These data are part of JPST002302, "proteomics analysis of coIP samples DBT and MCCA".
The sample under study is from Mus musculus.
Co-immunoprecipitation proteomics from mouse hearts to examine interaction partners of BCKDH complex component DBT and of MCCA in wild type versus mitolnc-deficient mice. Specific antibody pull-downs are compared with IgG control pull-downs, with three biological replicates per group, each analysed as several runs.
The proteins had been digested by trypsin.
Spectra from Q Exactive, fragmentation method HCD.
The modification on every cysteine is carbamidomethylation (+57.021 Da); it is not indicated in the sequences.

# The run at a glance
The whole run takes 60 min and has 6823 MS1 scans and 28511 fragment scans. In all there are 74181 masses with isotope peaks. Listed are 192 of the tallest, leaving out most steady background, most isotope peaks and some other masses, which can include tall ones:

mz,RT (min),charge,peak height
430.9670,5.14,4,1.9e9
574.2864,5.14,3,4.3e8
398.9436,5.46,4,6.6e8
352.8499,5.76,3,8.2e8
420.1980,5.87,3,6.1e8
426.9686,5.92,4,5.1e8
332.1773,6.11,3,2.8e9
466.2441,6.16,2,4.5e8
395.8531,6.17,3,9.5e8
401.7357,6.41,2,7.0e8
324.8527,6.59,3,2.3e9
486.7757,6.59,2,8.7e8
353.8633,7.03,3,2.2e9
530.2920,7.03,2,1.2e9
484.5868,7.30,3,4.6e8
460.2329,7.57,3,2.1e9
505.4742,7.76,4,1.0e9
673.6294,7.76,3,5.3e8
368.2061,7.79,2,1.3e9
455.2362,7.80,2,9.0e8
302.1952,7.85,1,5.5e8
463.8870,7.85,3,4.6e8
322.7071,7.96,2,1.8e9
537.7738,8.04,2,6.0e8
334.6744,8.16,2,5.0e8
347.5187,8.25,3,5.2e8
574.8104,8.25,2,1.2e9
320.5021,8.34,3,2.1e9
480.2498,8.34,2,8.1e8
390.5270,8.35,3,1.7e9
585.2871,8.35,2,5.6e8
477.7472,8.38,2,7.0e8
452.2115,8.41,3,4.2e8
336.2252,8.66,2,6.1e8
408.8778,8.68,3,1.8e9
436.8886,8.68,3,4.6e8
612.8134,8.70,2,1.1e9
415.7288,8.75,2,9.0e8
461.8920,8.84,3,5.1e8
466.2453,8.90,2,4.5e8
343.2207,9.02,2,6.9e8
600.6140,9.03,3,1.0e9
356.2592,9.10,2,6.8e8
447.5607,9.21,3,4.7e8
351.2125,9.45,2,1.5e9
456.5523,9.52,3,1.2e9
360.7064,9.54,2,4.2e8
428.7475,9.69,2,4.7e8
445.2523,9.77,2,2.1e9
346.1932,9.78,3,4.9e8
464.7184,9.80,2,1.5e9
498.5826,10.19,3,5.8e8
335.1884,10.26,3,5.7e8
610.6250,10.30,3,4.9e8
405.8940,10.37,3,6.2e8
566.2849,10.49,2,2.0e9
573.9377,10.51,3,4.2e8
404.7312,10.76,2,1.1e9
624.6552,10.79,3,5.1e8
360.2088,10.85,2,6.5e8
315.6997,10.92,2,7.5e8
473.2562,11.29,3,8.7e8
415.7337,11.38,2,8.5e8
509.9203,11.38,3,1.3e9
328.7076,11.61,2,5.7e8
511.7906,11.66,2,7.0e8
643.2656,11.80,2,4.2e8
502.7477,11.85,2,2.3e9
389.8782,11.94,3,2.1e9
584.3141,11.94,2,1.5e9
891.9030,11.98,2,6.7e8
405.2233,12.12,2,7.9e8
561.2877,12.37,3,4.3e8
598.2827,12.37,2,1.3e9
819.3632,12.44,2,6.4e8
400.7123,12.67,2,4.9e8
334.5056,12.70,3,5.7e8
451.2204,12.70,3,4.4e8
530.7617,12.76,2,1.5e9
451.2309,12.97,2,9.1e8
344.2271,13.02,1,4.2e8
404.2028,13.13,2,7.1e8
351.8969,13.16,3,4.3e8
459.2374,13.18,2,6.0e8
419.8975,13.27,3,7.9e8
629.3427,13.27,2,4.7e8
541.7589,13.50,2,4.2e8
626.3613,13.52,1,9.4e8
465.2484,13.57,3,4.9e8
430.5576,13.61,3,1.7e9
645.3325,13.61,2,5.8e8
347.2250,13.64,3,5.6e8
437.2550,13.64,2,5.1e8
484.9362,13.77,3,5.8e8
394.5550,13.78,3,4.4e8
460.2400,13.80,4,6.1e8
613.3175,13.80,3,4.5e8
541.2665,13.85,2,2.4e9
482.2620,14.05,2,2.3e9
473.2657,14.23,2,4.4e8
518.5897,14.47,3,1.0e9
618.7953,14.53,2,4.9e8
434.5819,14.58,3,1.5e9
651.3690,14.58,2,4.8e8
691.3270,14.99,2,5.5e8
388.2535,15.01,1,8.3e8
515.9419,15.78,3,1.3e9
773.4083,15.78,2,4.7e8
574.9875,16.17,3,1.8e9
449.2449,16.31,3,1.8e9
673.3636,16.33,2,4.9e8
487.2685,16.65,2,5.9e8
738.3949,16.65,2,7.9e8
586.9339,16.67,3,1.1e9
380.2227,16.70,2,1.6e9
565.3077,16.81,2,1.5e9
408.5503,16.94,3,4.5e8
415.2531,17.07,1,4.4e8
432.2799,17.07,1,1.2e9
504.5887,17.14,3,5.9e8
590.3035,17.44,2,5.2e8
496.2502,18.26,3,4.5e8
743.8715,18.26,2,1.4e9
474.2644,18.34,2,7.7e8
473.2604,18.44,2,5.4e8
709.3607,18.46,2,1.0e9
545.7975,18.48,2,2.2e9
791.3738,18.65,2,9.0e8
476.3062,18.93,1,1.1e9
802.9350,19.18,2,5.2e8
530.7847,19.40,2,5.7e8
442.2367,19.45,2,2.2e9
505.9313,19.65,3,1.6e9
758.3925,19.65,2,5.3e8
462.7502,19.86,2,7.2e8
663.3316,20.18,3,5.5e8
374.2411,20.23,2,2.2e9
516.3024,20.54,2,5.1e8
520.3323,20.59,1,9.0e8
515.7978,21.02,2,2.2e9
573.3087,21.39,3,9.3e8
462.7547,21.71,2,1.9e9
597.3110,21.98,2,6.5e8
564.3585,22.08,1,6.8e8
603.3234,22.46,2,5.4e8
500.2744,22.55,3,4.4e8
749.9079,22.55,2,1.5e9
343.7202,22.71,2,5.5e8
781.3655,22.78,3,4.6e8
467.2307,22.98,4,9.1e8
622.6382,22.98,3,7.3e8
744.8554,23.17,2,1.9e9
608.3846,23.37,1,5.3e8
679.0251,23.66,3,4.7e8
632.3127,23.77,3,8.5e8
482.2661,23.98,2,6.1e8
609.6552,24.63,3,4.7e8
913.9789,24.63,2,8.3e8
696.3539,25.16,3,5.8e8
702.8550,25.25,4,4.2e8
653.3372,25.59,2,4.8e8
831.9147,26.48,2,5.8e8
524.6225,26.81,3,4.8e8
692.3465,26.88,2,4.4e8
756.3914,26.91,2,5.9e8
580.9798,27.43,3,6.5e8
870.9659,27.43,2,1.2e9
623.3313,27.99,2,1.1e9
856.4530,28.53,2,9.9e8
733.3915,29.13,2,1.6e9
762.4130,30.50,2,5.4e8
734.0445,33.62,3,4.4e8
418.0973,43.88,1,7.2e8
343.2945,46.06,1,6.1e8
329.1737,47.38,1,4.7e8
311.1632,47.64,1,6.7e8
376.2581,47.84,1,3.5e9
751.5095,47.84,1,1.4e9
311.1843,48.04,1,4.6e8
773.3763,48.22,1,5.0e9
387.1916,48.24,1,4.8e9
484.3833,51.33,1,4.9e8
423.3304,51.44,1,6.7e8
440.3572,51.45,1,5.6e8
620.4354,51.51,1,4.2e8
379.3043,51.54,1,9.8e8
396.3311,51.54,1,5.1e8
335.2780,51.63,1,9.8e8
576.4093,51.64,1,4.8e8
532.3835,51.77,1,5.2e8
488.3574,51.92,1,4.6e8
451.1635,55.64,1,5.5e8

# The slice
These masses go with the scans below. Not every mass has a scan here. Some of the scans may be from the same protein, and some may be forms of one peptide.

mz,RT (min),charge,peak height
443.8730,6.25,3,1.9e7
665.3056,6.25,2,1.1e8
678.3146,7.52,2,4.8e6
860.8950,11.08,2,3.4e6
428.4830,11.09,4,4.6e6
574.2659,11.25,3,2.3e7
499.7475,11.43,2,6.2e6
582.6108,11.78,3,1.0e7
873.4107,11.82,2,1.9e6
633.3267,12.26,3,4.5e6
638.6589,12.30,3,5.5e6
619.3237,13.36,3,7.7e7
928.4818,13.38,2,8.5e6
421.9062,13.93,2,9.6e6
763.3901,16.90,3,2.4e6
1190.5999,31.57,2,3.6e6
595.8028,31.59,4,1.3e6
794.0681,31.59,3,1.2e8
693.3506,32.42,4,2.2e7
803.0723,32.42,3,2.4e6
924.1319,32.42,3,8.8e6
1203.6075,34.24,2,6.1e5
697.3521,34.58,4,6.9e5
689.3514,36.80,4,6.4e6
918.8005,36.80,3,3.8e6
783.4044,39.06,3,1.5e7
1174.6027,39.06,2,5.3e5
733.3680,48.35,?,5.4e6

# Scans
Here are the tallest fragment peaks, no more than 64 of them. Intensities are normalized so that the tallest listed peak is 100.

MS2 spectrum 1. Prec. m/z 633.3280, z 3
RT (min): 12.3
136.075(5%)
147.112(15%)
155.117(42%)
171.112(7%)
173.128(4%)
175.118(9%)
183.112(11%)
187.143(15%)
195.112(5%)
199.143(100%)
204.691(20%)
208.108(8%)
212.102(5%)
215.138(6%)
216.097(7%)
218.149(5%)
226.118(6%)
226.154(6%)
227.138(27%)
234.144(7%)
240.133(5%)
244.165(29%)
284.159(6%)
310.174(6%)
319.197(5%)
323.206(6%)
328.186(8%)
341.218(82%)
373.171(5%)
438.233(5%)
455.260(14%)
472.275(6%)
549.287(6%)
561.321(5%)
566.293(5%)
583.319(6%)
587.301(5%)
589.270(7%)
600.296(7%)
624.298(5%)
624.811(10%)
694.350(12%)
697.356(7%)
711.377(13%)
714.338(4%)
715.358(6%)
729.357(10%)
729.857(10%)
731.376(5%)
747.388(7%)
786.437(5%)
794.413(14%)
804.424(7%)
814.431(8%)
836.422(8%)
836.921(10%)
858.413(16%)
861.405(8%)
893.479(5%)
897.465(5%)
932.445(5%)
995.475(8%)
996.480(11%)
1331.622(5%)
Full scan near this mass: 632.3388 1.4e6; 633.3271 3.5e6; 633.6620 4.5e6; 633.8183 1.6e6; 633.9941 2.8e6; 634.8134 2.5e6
What each peak is: 147.11: y1+ | 171.11: y3++ | 187.14: int. TI-CO | 195.11: int. PP | 199.14: a2+ | 212.10: int. NP | 215.14: int. TI | 226.15: y2-H2O+ | 227.14: b2+ | 244.17: y2+ | 310.17: b3-H2O+ | 323.21: y3-H2O+ | 328.19: b3+ | 341.22: y3+ | 373.17: int. KED | 438.23: y4-NH3+ | 455.26: y4+ | 472.28: int. TIKE | 566.29: y5-NH3+ | 583.32: y5+ | 694.35: y6-NH3+ | 697.36: y12-CH4SO++ | 711.38: y6+ | 729.36: y12++ | 729.86: y12++ isotope | 794.41: y7-CH4SO+ | 804.42: y14-CH4SO++ | 836.42: y14++ | 836.92: y14++ isotope | 858.41: y7+ | 893.48: y8-CH4SO+
Peptide call: (+26.02)-TVTIKEDQVM(+15.99)QQNPPK
P(correct): 85%
Could also be: none in contention

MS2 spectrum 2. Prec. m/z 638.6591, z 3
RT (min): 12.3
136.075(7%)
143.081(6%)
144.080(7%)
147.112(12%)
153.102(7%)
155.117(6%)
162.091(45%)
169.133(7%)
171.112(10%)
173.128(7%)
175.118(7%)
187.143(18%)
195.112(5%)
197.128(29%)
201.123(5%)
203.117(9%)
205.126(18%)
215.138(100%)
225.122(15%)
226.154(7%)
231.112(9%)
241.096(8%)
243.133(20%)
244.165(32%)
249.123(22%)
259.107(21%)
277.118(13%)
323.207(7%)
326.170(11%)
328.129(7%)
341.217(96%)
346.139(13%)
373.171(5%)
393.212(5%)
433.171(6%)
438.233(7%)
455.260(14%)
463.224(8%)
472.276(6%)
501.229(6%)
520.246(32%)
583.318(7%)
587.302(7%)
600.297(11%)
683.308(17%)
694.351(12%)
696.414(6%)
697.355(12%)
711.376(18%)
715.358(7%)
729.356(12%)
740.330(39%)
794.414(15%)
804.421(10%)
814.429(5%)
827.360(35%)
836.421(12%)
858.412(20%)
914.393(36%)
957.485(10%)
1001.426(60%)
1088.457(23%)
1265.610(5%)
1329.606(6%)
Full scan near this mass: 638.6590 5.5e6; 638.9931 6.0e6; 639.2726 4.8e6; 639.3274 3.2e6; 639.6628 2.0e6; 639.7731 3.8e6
Compared with scan 1, this peptide measures about 15.99 Da heavier. Shared peaks include scan 1's y3+, y3++, y4+, y5+, y6+, y7+, y12++ and y14++. Moved by the same mass: scan 1's b2+ to 243.13.
What each peak is: 147.11: y1+ | 171.11: y3++ | 215.14: a2+ | 225.12: b2-H2O+ | 226.15: y2-H2O+ | 243.13: b2+ | 244.17: y2+ | 323.21: y3-H2O+ | 326.17: b3-H2O+ | 341.22: y3+ | 373.17: int. KED | 438.23: y4-NH3+ | 455.26: y4+ | 472.28: int. TIKE | 501.23: int. KEDQ | 583.32: y5+ | 694.35: y6-NH3+ | 697.36: y12-CH4SO++ | 711.38: y6+ | 729.36: y12++ | 794.41: y7-CH4SO+ | 804.42: y14-CH4SO++ | 836.42: y14++ | 858.41: y7+ | 957.49: b8+ | 1265.61: y11-CH4SO+ | 1329.61: y11+
Peptide call: (+42.01)-TVTIKEDQVM(+15.99)QQNPPK
P(correct): 90%
Could also be: none in contention

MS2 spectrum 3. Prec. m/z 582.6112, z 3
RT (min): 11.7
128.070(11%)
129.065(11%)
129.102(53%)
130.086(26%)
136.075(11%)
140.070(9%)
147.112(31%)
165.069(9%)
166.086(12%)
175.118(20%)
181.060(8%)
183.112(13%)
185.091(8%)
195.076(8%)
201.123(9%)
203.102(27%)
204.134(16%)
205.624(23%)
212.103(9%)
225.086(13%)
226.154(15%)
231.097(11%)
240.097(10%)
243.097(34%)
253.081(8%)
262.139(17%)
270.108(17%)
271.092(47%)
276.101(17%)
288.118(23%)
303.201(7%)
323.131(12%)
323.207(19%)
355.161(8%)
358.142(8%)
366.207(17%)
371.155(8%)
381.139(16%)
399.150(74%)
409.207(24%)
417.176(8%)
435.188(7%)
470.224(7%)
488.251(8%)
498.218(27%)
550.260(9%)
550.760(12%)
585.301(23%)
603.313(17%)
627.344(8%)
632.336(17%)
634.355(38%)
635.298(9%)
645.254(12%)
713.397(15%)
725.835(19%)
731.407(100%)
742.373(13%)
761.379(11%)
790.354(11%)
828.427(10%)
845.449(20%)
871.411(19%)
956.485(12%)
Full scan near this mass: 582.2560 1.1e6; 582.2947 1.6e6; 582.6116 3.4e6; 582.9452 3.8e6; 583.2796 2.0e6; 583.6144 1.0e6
What each peak is: 128.07: a1+ | 129.10: y1-H2O+ | 130.09: y1-NH3+ | 147.11: y1+ | 212.10: int. NP | 226.15: int. PK | 243.10: a2+ | 253.08: b2-H2O+ | 262.14: y2+ | 271.09: b2+ | 276.10: int. M(+15.99)Q | 323.21: int. PPK | 366.21: y6++ | 371.16: a3+ | 381.14: b3-H2O+ | 399.15: b3+ | 409.21: y3+ | 470.22: a4+ | 488.25: int. PKFD | 498.22: b4+ | 585.30: int. PPKFD | 634.36: y5+ | 645.25: b5+ | 713.40: y6-H2O+ | 731.41: y6+ | 828.43: y7-NH3+ | 845.45: y7+ | 956.49: y8-NH3+
Peptide call: (+26.02)-EDQVM(+15.99)QQNPPKFDK
P(correct): 90%
Could also be: none in contention

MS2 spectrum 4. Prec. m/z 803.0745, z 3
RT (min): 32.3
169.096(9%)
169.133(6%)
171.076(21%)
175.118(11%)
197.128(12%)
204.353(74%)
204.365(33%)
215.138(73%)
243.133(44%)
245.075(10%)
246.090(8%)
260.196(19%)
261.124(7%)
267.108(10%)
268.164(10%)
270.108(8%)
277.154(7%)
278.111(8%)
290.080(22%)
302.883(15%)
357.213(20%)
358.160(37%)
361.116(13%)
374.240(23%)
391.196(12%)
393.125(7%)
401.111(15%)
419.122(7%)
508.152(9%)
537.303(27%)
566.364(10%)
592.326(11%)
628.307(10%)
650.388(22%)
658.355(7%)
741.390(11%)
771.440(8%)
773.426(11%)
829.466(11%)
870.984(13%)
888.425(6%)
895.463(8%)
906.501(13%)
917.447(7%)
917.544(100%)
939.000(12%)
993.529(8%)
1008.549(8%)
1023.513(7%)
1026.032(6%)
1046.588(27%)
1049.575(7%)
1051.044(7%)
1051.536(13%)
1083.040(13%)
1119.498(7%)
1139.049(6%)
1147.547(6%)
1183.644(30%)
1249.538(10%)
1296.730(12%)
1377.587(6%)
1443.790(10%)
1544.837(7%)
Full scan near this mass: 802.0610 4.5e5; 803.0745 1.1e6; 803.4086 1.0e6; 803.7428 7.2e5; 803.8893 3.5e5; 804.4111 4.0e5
What each peak is: none
Peptide call: none found

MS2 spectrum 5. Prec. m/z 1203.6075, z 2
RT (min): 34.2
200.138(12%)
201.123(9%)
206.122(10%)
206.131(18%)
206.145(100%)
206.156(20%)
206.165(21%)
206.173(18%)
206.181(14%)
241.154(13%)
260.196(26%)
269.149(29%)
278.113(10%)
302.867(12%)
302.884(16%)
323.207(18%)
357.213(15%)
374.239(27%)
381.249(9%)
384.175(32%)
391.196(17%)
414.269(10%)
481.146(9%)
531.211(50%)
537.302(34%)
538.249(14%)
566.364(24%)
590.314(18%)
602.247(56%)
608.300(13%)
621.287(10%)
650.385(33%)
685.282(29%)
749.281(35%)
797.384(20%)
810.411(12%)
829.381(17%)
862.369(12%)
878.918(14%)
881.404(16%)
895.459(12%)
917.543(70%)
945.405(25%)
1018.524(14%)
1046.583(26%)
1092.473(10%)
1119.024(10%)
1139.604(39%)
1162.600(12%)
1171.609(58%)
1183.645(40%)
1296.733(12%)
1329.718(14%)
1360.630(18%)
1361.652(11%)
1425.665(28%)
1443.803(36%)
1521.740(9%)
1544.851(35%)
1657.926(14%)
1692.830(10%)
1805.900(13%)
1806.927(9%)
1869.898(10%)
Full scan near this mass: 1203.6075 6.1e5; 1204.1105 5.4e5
What each peak is: 260.20: y2+ | 278.11: int. YN | 357.21: y3-NH3+ | 374.24: y3+ | 381.25: int. PAVL | 391.20: int. LYN | 531.21: b4+ | 537.30: y4+ | 602.25: b5+ | 650.39: y5+ | 685.28: b6-CH4SO+ | 749.28: b6+ | 829.38: b14++ | 862.37: b7+ | 878.92: b15++ | 917.54: y8+ | 945.41: b8-H2O+ | 1046.58: y9+ | 1092.47: b9-H2O+ | 1171.61: precursor-CH4SO++ | 1183.65: y10+ | 1296.73: y11+ | 1360.63: b11+ | 1425.67: b12-CH4SO+ | 1443.80: y12+ | 1544.85: y13+ | 1657.93: y14+ | 1692.83: b15-CH4SO+ | 1805.90: b16-CH4SO+ | 1869.90: b16+
Peptide call: (+42.01)-IEDMAM(+15.99)LTFLHEPAVLYNLK
P(correct): 85%
Could also be: none in contention

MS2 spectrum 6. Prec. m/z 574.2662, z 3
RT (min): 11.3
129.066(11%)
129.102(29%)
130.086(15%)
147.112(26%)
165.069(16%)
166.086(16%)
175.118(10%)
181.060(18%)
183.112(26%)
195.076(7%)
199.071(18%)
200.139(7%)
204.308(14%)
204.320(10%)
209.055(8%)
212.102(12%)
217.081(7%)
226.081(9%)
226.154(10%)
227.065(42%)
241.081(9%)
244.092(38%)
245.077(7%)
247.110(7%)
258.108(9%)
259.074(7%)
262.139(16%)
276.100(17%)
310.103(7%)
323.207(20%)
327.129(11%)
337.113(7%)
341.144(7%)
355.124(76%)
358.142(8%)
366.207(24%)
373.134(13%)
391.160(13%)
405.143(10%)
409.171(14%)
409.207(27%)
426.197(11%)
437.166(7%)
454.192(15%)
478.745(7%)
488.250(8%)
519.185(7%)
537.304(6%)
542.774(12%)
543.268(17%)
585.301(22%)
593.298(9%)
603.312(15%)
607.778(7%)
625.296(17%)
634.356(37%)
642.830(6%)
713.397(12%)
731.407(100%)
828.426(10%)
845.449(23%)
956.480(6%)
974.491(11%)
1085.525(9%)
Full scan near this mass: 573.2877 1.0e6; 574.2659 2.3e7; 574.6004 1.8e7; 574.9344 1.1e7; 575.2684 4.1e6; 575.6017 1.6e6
Compared with scan 3, this peptide measures about 25.04 Da lighter. Shared peaks include scan 3's y1+, y2+, y3+, y5+, y6+, y6++ and y7+.
What each peak is: 129.10: y1-H2O+ | 130.09: y1-NH3+ | 147.11: y1+ | 212.10: int. NP | 217.08: a2+ | 226.15: int. PK | 227.07: b2-H2O+ | 244.09: int. DQ | 245.08: b2+ | 247.11: int. VM(+15.99) | 258.11: int. QQ(+0.98) | 262.14: y2+ | 276.10: int. M(+15.99)Q | 323.21: int. PPK | 341.14: int. Q(+0.98)NP | 355.12: b3-H2O+ | 366.21: y6++ | 373.13: b3+ | 405.14: int. M(+15.99)QQ(+0.98) | 409.21: y3+ | 454.19: b4-H2O+ | 478.75: y8-H2O++ | 488.25: int. PKFD | 519.19: int. M(+15.99)QQ(+0.98)N | 537.30: y4+ | 542.77: y9-H2O++ | 543.27: y9-NH3++ | 585.30: int. PPKFD | 593.30: y10-CH4SO++ | 625.30: y10++ | 634.36: y5+ | 713.40: y6-H2O+ | 731.41: y6+ | 828.43: y7-NH3+ | 845.45: y7+ | 956.48: y8-H2O+ | 974.49: y8+ | 1085.53: y9-NH3+
Peptide call: EDQVM(+15.99)QQ(+0.98)NPPKFDK
P(correct): 95%
Could also be: none in contention

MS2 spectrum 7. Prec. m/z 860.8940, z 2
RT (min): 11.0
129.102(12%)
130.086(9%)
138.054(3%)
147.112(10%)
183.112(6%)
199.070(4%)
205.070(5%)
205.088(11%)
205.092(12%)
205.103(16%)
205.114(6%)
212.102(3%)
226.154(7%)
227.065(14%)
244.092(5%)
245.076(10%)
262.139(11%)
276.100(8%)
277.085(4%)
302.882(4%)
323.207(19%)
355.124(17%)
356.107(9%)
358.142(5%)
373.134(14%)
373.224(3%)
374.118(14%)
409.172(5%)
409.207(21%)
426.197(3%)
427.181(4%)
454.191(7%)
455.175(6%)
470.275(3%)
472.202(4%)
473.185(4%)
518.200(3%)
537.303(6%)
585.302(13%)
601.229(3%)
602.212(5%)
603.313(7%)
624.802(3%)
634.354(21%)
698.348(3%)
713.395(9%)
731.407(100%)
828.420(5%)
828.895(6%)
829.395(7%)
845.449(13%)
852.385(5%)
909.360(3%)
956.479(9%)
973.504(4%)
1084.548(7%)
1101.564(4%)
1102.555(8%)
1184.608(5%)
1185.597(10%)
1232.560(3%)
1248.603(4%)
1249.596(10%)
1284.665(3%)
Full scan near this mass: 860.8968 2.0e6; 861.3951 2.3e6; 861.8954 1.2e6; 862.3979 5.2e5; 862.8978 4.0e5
What each peak is: 129.10: y1-H2O+ | 130.09: y1-NH3+ | 147.11: y1+ | 212.10: int. NP | 226.15: int. PK | 227.07: b2-H2O+ | 244.09: int. DQ | 245.08: b2+ | 262.14: y2+ | 276.10: int. M(+15.99)Q | 323.21: int. PPK | 355.12: b3-H2O+ | 356.11: b3-NH3+ | 373.13: b3+ | 373.22: int. PKF | 409.21: y3+ | 454.19: b4-H2O+ | 455.18: b4-NH3+ | 470.28: int. PPKF | 472.20: b4+ | 518.20: int. M(+15.99)QQN | 537.30: y4+ | 585.30: int. PPKFD | 601.23: b5-H2O+ | 602.21: b5-NH3+ | 624.80: y10++ | 634.35: y5+ | 713.40: y6-H2O+ | 731.41: y6+ | 828.42: y7-NH3+ | 845.45: y7+ | 956.48: y8-NH3+ | 973.50: y8+ | 1084.55: y9-NH3+ | 1101.56: y9+ | 1184.61: y10-CH4SO+ | 1248.60: y10+ | 1249.60: y10+ isotope
Peptide call: EDQVM(+15.99)QQNPPKFDK with an M+1 precursor
P(correct): 50%
Could also be: EDQVM(+15.99)Q(+0.98)QNPPKFDK 30%; EDQ(+0.98)VM(+15.99)QQNPPKFDK 10%

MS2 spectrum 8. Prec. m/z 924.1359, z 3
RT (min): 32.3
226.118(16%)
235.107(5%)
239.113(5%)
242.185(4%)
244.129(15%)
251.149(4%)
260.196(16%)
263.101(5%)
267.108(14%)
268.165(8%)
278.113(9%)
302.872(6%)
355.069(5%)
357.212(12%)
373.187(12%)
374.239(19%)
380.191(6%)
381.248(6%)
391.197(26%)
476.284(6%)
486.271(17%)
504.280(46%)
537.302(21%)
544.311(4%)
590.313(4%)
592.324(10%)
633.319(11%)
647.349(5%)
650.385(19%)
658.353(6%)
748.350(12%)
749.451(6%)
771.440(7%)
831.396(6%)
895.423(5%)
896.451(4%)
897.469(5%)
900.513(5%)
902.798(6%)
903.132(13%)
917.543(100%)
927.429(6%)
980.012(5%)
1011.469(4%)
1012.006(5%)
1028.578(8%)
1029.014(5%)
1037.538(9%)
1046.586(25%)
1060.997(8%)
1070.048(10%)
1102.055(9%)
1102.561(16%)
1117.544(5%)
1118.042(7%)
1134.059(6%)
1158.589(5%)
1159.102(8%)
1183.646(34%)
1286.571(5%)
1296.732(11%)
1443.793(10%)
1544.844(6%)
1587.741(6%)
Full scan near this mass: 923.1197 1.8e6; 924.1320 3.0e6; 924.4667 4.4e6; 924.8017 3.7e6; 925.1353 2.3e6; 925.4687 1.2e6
Against scan 5, the neutral mass is about 364.19 Da heavier. The peaks in common include that scan's y4+, y5+, y8+, y9+, y10+, y11+, y12+ and y13+. Moved by the same mass, divided by the ion's charge: that scan's b14++ to 1011.47 (b17++ here), b15++ to 1061.00 (b18++ here).
What each peak is: 235.11: a2+ | 239.11: int. HE-CO | 242.19: y2-H2O+ | 244.13: b4-NH3++ | 251.15: int. LH | 260.20: y2+ | 263.10: b2+ | 267.11: int. HE | 268.17: int. PAV | 278.11: int. YN | 357.21: y3-NH3+ | 373.19: b3-H2O+ | 374.24: y3+ | 380.19: int. LHE | 381.25: int. PAVL | 391.20: b3+ | 476.28: a4+ | 486.27: b4-H2O+ | 504.28: b4+ | 537.30: y4+ | 544.31: int. PAVLY | 592.32: y10++ | 633.32: b5+ | 650.39: y5+ | 658.35: int. PAVLYN | 748.35: b6+ | 749.45: y6+ | 900.51: y8-NH3+ | 902.80: precursor-CH4SO+++ | 903.13: precursor-CH4SO+++ isotope | 917.54: y8+ | 927.43: b15++ | 1011.47: b17++ | 1028.58: y9-H2O+ | 1046.59: y9+ | 1061.00: b18++ | 1102.06: y19-CH4SO++ | 1102.56: y19-CH4SO++ isotope | 1117.54: b19++ | 1118.04: b19++ isotope | 1134.06: y19++ | 1183.65: y10+ | 1296.73: y11+ | 1443.79: y12+ | 1544.84: y13+ | 1587.74: b13+
Peptide call: FDKIEDM(+15.99)AM(+15.99)LTFLHEPAVLYNLK
P(correct): 99%
Could also be: none in contention

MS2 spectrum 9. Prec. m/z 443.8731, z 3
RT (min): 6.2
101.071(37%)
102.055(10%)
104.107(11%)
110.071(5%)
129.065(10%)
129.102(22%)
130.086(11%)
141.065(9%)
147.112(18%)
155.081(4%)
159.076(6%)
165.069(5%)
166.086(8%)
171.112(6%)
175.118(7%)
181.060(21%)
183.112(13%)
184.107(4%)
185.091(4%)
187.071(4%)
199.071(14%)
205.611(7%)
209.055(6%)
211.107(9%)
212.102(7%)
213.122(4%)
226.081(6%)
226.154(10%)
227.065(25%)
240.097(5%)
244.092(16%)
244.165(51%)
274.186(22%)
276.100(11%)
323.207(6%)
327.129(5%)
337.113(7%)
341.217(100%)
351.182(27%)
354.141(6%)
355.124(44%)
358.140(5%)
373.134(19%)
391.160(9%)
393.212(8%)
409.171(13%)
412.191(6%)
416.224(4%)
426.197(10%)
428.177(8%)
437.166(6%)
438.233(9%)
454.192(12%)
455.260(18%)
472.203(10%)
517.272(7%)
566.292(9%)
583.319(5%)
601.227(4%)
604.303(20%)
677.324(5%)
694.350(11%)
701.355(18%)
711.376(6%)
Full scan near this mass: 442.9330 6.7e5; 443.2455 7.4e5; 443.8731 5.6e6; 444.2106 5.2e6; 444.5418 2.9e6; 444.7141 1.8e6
Compared with scan 6, the neutral mass is about 391.18 Da lighter. Shared peaks include that scan's b3+ and y1+. Moved by the same mass: scan 6's y8+ to 583.32 (y5+ here).
What each peak is: 101.07: Q immonium | 102.06: a1+ | 129.10: y1-H2O+ | 130.09: y1-NH3+ | 147.11: y1+ | 171.11: y3++ | 184.11: int. NP-CO | 212.10: int. NP | 226.15: y2-H2O+ | 227.07: b2-H2O+ | 244.09: int. DQ | 244.17: y2+ | 276.10: int. M(+15.99)Q | 323.21: y3-H2O+ | 341.22: y3+ | 355.12: b3-H2O+ | 373.13: b3+ | 438.23: y4-NH3+ | 454.19: b4-H2O+ | 455.26: y4+ | 472.20: b4+ | 566.29: y5-NH3+ | 583.32: y5+ | 601.23: b5-H2O+ | 694.35: y6-NH3+ | 711.38: y6+
Peptide call: EDQVM(+15.99)QQNPPK
P(correct): 99%
Could also be: none in contention

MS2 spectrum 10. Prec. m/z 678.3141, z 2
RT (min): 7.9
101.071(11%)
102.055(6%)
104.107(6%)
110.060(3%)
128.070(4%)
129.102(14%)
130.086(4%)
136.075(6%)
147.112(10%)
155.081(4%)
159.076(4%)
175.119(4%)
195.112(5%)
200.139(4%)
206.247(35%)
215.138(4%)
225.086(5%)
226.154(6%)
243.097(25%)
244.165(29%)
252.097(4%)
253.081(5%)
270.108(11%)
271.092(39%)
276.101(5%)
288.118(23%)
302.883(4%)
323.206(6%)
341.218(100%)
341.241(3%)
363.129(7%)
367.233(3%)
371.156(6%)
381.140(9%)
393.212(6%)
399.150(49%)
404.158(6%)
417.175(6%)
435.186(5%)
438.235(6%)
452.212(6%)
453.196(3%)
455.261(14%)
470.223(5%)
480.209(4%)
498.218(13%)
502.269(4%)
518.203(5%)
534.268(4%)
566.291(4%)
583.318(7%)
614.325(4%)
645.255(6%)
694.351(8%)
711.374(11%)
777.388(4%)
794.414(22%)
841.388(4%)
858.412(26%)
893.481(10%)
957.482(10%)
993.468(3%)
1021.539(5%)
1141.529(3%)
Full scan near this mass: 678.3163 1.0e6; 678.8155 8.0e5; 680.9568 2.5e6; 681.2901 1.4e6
Compared with scan 9, the neutral mass is about 26.02 Da heavier. Shared peaks include that scan's y1+, y2+, y3+, y4+, y5+ and y6+. Shifted by that mass: scan 9's b3+ to 399.15, b4+ to 498.22.
What each peak is: 101.07: Q immonium | 102.06: E immonium | 128.07: a1+ | 129.10: y1-H2O+ | 130.09: y1-NH3+ | 147.11: y1+ | 195.11: int. PP | 226.15: y2-H2O+ | 243.10: a2+ | 244.17: y2+ | 253.08: b2-H2O+ | 271.09: b2+ | 276.10: int. M(+15.99)Q | 323.21: y3-H2O+ | 341.22: y3+ | 371.16: a3+ | 381.14: b3-H2O+ | 399.15: b3+ | 404.16: int. M(+15.99)QQ | 438.24: y4-NH3+ | 455.26: y4+ | 470.22: a4+ | 480.21: b4-H2O+ | 498.22: b4+ | 518.20: int. M(+15.99)QQN | 566.29: y5-NH3+ | 583.32: y5+ | 645.26: b5+ | 694.35: y6-NH3+ | 711.37: y6+ | 794.41: y7-CH4SO+ | 841.39: y7-NH3+ | 858.41: y7+ | 893.48: y8-CH4SO+ | 957.48: y8+ | 1021.54: y9-CH4SO+
Peptide call: (+26.02)-EDQVM(+15.99)QQNPPK
P(correct): 90%
Could also be: none in contention

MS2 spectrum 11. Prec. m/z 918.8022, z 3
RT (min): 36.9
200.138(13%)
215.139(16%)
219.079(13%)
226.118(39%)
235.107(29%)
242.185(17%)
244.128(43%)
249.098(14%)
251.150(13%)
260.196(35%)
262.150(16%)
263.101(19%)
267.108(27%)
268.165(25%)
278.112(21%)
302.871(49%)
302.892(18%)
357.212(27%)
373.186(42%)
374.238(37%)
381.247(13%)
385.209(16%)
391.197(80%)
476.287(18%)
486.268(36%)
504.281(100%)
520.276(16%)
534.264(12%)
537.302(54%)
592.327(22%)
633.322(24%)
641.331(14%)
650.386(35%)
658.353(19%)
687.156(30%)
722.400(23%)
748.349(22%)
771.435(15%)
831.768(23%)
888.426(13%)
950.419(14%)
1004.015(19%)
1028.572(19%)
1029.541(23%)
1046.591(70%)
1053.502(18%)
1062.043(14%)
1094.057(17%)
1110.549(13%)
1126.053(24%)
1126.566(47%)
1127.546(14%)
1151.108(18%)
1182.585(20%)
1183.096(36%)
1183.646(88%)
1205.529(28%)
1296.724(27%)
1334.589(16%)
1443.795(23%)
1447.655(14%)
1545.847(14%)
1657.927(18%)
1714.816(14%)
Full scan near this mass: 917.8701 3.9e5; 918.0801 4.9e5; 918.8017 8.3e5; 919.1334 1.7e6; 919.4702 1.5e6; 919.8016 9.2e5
Against scan 8, the neutral mass is about 16.00 Da lighter. Recurring here: that scan's y3+, y4+, y5+, y9+, y10+, y10++, y11+ and y12+. Moved by the same mass, divided by the ion's charge: scan 8's y19++ to 1126.05.
What each peak is: 215.14: int. LT | 219.08: int. AM(+15.99) | 235.11: a2+ | 242.19: y2-H2O+ | 244.13: b4-NH3++ | 249.10: int. HE-H2O | 251.15: int. LH | 260.20: y2+ | 263.10: b2+ | 267.11: int. HE | 268.17: int. PAV | 278.11: int. YN | 357.21: y3-NH3+ | 373.19: b3-H2O+ | 374.24: y3+ | 381.25: int. PAVL | 391.20: b3+ | 476.29: a4+ | 486.27: b4-H2O+ | 504.28: b4+ | 520.28: y4-NH3+ | 537.30: y4+ | 592.33: y10++ | 633.32: b5+ | 650.39: y5+ | 658.35: int. PAVLYN | 722.40: y12++ | 748.35: b6+ | 950.42: b8+ | 1004.02: y17++ | 1028.57: y9-H2O+ | 1046.59: y9+ | 1094.06: y19-CH4SO++ | 1126.05: y19++ | 1182.59: y20++ | 1183.10: y20++ isotope | 1183.65: y10+ | 1296.72: y11+ | 1443.80: y12+ | 1657.93: y14+
Peptide call: FDKIEDMAM(+15.99)LTFLHEPAVLYNLK
P(correct): 95%
Could also be: FDKIEDM(+15.99)AMLTFLHEPAVLYNLK 5%

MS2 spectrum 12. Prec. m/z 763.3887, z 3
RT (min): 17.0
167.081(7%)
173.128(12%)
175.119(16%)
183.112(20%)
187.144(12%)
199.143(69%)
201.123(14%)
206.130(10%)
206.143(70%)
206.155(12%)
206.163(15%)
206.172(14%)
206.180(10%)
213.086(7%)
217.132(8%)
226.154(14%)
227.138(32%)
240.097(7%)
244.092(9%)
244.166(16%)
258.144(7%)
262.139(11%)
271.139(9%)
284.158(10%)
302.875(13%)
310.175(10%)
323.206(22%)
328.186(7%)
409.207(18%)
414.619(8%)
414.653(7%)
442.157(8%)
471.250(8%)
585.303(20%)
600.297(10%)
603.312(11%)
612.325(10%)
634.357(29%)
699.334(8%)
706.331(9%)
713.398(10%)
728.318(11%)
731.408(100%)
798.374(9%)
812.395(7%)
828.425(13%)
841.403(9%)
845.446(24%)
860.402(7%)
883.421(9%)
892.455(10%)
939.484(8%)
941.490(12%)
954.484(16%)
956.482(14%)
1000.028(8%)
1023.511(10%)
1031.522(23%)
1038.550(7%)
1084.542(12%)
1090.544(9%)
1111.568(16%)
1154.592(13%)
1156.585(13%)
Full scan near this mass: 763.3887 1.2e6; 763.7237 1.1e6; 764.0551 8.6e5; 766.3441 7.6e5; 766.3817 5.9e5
Relative to scan 1, this peptide measures about 390.18 Da heavier. Recurring here: scan 1's b2+ and b3+. Shifted by that mass, divided by the ion's charge: scan 1's y2+ to 634.36 (y5+ here), y3+ to 731.41 (y6+ here), y4+ to 845.45 (y7+ here), y14++ to 1031.52 (y17++ here).
What each peak is: 173.13: int. VT-CO | 183.11: int. VT-H2O | 199.14: a2+ | 201.12: int. VT | 226.15: int. PK | 227.14: b2+ | 244.09: int. DQ | 258.14: int. KE | 262.14: y2+ | 310.18: b3-H2O+ | 323.21: int. PPK | 328.19: b3+ | 409.21: y3+ | 471.25: b8++ | 585.30: int. PPKFD | 634.36: y5+ | 713.40: y6-H2O+ | 731.41: y6+ | 828.43: y7-NH3+ | 845.45: y7+ | 860.40: y14++ | 941.49: b8+ | 956.48: y8-NH3+ | 1031.52: y17++ | 1084.54: y9-NH3+
Peptide call: (+26.02)-TVTIKEDQVM(+15.99)QQNPPKFDK
P(correct): 75%
Could also be: none in contention

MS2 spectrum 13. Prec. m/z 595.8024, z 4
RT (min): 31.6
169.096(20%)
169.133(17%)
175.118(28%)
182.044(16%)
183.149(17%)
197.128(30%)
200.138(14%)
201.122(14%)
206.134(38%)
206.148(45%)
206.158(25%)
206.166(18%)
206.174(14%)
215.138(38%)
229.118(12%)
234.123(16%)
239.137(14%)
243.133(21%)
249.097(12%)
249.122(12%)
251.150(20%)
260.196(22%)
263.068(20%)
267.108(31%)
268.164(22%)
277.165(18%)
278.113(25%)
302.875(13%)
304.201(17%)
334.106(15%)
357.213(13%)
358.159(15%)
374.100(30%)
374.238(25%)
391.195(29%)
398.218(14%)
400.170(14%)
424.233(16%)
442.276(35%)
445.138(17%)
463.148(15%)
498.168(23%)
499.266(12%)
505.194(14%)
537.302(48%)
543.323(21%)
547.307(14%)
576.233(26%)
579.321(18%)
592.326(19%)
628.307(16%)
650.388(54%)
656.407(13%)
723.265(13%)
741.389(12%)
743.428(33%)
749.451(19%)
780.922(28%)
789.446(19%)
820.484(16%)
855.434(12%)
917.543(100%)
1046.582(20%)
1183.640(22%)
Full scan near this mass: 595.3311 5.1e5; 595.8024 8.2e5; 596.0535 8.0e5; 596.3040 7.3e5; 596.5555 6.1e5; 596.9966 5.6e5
Compared with scan 5, this peptide measures about 26.02 Da lighter. Recurring here: that scan's y2+, y3+, y4+, y5+, y8+, y9+ and y10+. Moved by the same mass: scan 5's b4+ to 505.19, b5+ to 576.23, b6+ to 723.27.
What each peak is: 215.14: a2+ | 243.13: b2+ | 260.20: y2+ | 268.16: int. PAV | 334.11: int. DM(+15.99)A | 357.21: y3-NH3+ | 358.16: b3+ | 374.24: y3+ | 391.20: int. LYN | 398.22: int. FLH | 463.15: int. EDM(+15.99)A | 499.27: int. TFLH | 505.19: b4+ | 537.30: y4+ | 576.23: b5+ | 592.33: y10++ | 650.39: y5+ | 723.27: b6+ | 749.45: y6+ | 820.48: y7+ | 917.54: y8+ | 1046.58: y9+ | 1183.64: y10+
Peptide call: IEDM(+15.99)AM(+15.99)LTFLHEPAVLYNLK
P(correct): 99%
Could also be: none in contention

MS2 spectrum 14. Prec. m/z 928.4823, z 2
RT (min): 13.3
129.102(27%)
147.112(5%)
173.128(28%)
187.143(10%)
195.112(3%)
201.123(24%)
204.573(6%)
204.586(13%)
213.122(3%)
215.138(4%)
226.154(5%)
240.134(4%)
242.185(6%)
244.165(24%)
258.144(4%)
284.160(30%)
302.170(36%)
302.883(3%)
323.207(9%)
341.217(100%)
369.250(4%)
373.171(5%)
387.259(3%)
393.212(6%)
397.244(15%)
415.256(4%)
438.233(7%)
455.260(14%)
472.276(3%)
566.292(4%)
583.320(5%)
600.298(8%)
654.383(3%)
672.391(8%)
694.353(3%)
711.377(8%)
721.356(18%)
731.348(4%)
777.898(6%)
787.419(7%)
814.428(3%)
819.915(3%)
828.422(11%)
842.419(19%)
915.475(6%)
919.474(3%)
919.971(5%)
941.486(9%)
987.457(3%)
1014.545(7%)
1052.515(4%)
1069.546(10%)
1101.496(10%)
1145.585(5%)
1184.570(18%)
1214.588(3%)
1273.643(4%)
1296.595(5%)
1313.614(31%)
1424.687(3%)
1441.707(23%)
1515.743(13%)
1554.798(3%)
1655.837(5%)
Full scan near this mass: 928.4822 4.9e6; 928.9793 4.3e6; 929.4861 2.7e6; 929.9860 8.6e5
Compared with scan 1, this peptide measures about 42.01 Da lighter. Shared peaks include scan 1's y1+, y2+, y3+, y4+, y5+ and y6+.
What each peak is: 129.10: y1-H2O+ | 147.11: y1+ | 173.13: a2+ | 187.14: int. TI-CO | 195.11: int. PP | 201.12: b2+ | 215.14: int. TI | 226.15: y2-H2O+ | 240.13: int. KE-H2O | 242.19: int. IK | 244.17: y2+ | 258.14: int. KE | 284.16: b3-H2O+ | 302.17: b3+ | 323.21: y3-H2O+ | 341.22: y3+ | 373.17: int. KED | 387.26: a4+ | 397.24: b4-H2O+ | 415.26: b4+ | 438.23: y4-NH3+ | 455.26: y4+ | 472.28: int. TIKE | 566.29: y5-NH3+ | 583.32: y5+ | 654.38: b6-H2O+ | 672.39: b6+ | 694.35: y6-NH3+ | 711.38: y6+ | 721.36: y12++ | 777.90: y13++ | 787.42: b7+ | 819.92: y14-NH3++ | 828.42: y14++ | 842.42: y7+ | 915.48: b8+ | 919.47: precursor-H2O++ | 919.97: precursor-NH3++ | 941.49: y8+ | 1014.55: b9+ | 1052.52: y9-NH3+ | 1069.55: y9+ | 1145.59: b10+ | 1184.57: y10+ | 1273.64: b11+ | 1296.60: y11-NH3+ | 1313.61: y11+ | 1424.69: y12-NH3+ | 1441.71: y12+ | 1515.74: b13+ | 1554.80: y13+ | 1655.84: y14+
Peptide call: TVTIKEDQVMQQNPPK
P(correct): 99%
Could also be: none in contention

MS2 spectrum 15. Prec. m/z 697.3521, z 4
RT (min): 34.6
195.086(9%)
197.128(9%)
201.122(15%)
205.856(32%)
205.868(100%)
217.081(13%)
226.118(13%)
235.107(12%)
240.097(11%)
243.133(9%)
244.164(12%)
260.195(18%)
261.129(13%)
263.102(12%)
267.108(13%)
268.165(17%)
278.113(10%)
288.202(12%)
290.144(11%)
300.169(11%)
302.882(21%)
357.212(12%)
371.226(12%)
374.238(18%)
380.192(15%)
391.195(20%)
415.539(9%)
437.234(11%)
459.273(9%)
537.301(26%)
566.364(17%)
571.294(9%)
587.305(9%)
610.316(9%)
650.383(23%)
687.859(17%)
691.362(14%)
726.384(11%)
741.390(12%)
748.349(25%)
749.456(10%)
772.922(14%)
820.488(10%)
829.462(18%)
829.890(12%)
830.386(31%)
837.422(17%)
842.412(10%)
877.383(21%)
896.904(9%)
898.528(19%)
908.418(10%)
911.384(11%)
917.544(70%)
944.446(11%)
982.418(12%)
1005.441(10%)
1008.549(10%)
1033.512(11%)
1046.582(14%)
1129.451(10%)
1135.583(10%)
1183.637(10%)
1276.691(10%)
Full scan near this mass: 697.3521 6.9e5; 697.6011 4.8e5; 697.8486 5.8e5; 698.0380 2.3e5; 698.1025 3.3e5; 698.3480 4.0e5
Against scan 8, the neutral mass is about 15.99 Da heavier. Shared peaks include that scan's y2+, y3+, y4+, y5+, y6+, y8+, y9+ and y10+.
What each peak is: 235.11: a2+ | 260.20: y2+ | 263.10: b2+ | 268.17: int. PAV | 357.21: y3-NH3+ | 371.23: int. KIE | 374.24: y3+ | 380.19: int. LHE | 391.20: b3+ | 459.27: y8++ | 537.30: y4+ | 650.38: y5+ | 748.35: b6+ | 749.46: y6+ | 772.92: y13++ | 820.49: y7+ | 829.46: y14++ | 911.38: b7+ | 917.54: y8+ | 982.42: b8+ | 1046.58: y9+ | 1129.45: b9+ | 1183.64: y10+
Peptide call: FDKIEDM(+31.99)AM(+15.99)LTFLHEPAVLYNLK
P(correct): 90%
Could also be: none in contention

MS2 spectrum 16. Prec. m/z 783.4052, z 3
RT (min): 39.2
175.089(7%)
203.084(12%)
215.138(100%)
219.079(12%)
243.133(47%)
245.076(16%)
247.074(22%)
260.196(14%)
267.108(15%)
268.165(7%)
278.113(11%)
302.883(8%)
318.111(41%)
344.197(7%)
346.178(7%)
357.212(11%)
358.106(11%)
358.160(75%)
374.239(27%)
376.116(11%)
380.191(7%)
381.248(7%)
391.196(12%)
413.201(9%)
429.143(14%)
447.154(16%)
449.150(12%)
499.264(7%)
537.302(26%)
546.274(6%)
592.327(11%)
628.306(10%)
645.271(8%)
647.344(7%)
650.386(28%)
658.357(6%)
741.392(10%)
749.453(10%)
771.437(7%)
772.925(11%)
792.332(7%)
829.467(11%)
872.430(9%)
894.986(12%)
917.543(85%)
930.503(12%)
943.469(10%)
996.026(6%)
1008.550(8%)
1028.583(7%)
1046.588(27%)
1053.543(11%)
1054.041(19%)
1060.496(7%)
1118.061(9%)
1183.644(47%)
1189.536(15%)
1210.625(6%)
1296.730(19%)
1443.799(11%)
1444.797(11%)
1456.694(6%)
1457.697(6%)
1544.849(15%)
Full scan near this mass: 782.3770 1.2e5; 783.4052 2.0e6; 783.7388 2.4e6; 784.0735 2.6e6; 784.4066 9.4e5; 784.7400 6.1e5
Compared with scan 13, the neutral mass is about 31.99 Da lighter. Recurring here: that scan's y3+, y4+, y5+, y6+, y8+, y9+, y10+ and y10++.
What each peak is: 175.09: int. MA-CO | 203.08: int. MA | 215.14: a2+ | 219.08: int. DM-CO | 243.13: b2+ | 245.08: int. ED | 247.07: int. DM | 260.20: y2+ | 267.11: int. HE | 268.17: int. PAV | 278.11: int. YN | 318.11: int. DMA | 346.18: int. MLT | 357.21: y3-NH3+ | 358.11: int. EDM-H2O | 358.16: b3+ | 374.24: y3+ | 376.12: int. EDM | 380.19: int. LHE | 381.25: int. PAVL | 391.20: int. LYN | 447.15: int. EDMA | 449.15: int. DMAM | 499.26: int. TFLH | 537.30: y4+ | 592.33: y10++ | 650.39: y5+ | 658.36: int. PAVLYN | 749.45: y6+ | 772.93: y13++ | 829.47: y14++ | 894.99: y15++ | 917.54: y8+ | 930.50: y16++ | 996.03: y17++ | 1028.58: y9-H2O+ | 1046.59: y9+ | 1053.54: y18++ | 1054.04: y18++ isotope | 1118.06: y19++ | 1183.64: y10+ | 1296.73: y11+ | 1443.80: y12+ | 1444.80: y12+ isotope | 1544.85: y13+
Peptide call: IEDMAMLTFLHEPAVLYNLK
P(correct): 99%
Could also be: none in contention

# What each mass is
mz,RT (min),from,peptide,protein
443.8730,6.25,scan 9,EDQVM(+15.99)QQNPPK,Myh6 (or a close relative)
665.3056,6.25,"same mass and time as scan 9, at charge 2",EDQVM(+15.99)QQNPPK,Myh6 (or a close relative)
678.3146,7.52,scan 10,(+26.02)-EDQVM(+15.99)QQNPPK,Myh6 (or a close relative)
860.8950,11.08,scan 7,EDQVM(+15.99)QQNPPKFDK with an M+1 precursor (modification uncertain),Myh6 (or a close relative)
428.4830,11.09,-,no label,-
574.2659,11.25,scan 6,EDQVM(+15.99)QQ(+0.98)NPPKFDK,Myh6 (or a close relative)
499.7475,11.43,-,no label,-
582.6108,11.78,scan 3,(+26.02)-EDQVM(+15.99)QQNPPKFDK,Myh6 (or a close relative)
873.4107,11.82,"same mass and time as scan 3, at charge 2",(+26.02)-EDQVM(+15.99)QQNPPKFDK,Myh6 (or a close relative)
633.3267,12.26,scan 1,(+26.02)-TVTIKEDQVM(+15.99)QQNPPK,Myh6
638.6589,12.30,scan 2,(+42.01)-TVTIKEDQVM(+15.99)QQNPPK,Myh6
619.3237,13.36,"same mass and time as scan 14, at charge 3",TVTIKEDQVMQQNPPK,Myh6
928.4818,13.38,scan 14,TVTIKEDQVMQQNPPK,Myh6
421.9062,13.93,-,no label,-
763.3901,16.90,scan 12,(+26.02)-TVTIKEDQVM(+15.99)QQNPPKFDK (uncertain),"Myh6, if the peptide is right"
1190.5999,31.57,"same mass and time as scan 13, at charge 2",IEDM(+15.99)AM(+15.99)LTFLHEPAVLYNLK,Myh6 (or a close relative)
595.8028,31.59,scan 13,IEDM(+15.99)AM(+15.99)LTFLHEPAVLYNLK,Myh6 (or a close relative)
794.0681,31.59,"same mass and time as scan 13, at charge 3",IEDM(+15.99)AM(+15.99)LTFLHEPAVLYNLK,Myh6 (or a close relative)
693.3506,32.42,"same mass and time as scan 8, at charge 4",FDKIEDM(+15.99)AM(+15.99)LTFLHEPAVLYNLK,Myh6 (or a close relative)
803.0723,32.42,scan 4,no label,-
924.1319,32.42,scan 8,FDKIEDM(+15.99)AM(+15.99)LTFLHEPAVLYNLK,Myh6 (or a close relative)
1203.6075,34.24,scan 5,(+42.01)-IEDMAM(+15.99)LTFLHEPAVLYNLK,Myh6 (or a close relative)
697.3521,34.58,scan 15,FDKIEDM(+31.99)AM(+15.99)LTFLHEPAVLYNLK,Myh6 (or a close relative)
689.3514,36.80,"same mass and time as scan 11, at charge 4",FDKIEDMAM(+15.99)LTFLHEPAVLYNLK (site uncertain),Myh6 (or a close relative)
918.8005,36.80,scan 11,FDKIEDMAM(+15.99)LTFLHEPAVLYNLK (site uncertain),Myh6 (or a close relative)
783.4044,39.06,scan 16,IEDMAMLTFLHEPAVLYNLK,Myh6 (or a close relative)
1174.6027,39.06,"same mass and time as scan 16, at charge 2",IEDMAMLTFLHEPAVLYNLK,Myh6 (or a close relative)
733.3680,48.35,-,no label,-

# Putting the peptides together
- Scans 1, 2, 3, 5, 6, 7, 8, 9, 10, 11, 13, 14, 15 and 16: 5 peptides of Myosin-6 (Myh6, Q02566). These scans cover residues 68-106 of its 1938 residues. 4 of the peptides could also come from a close relative. Scan 12 may belong here too.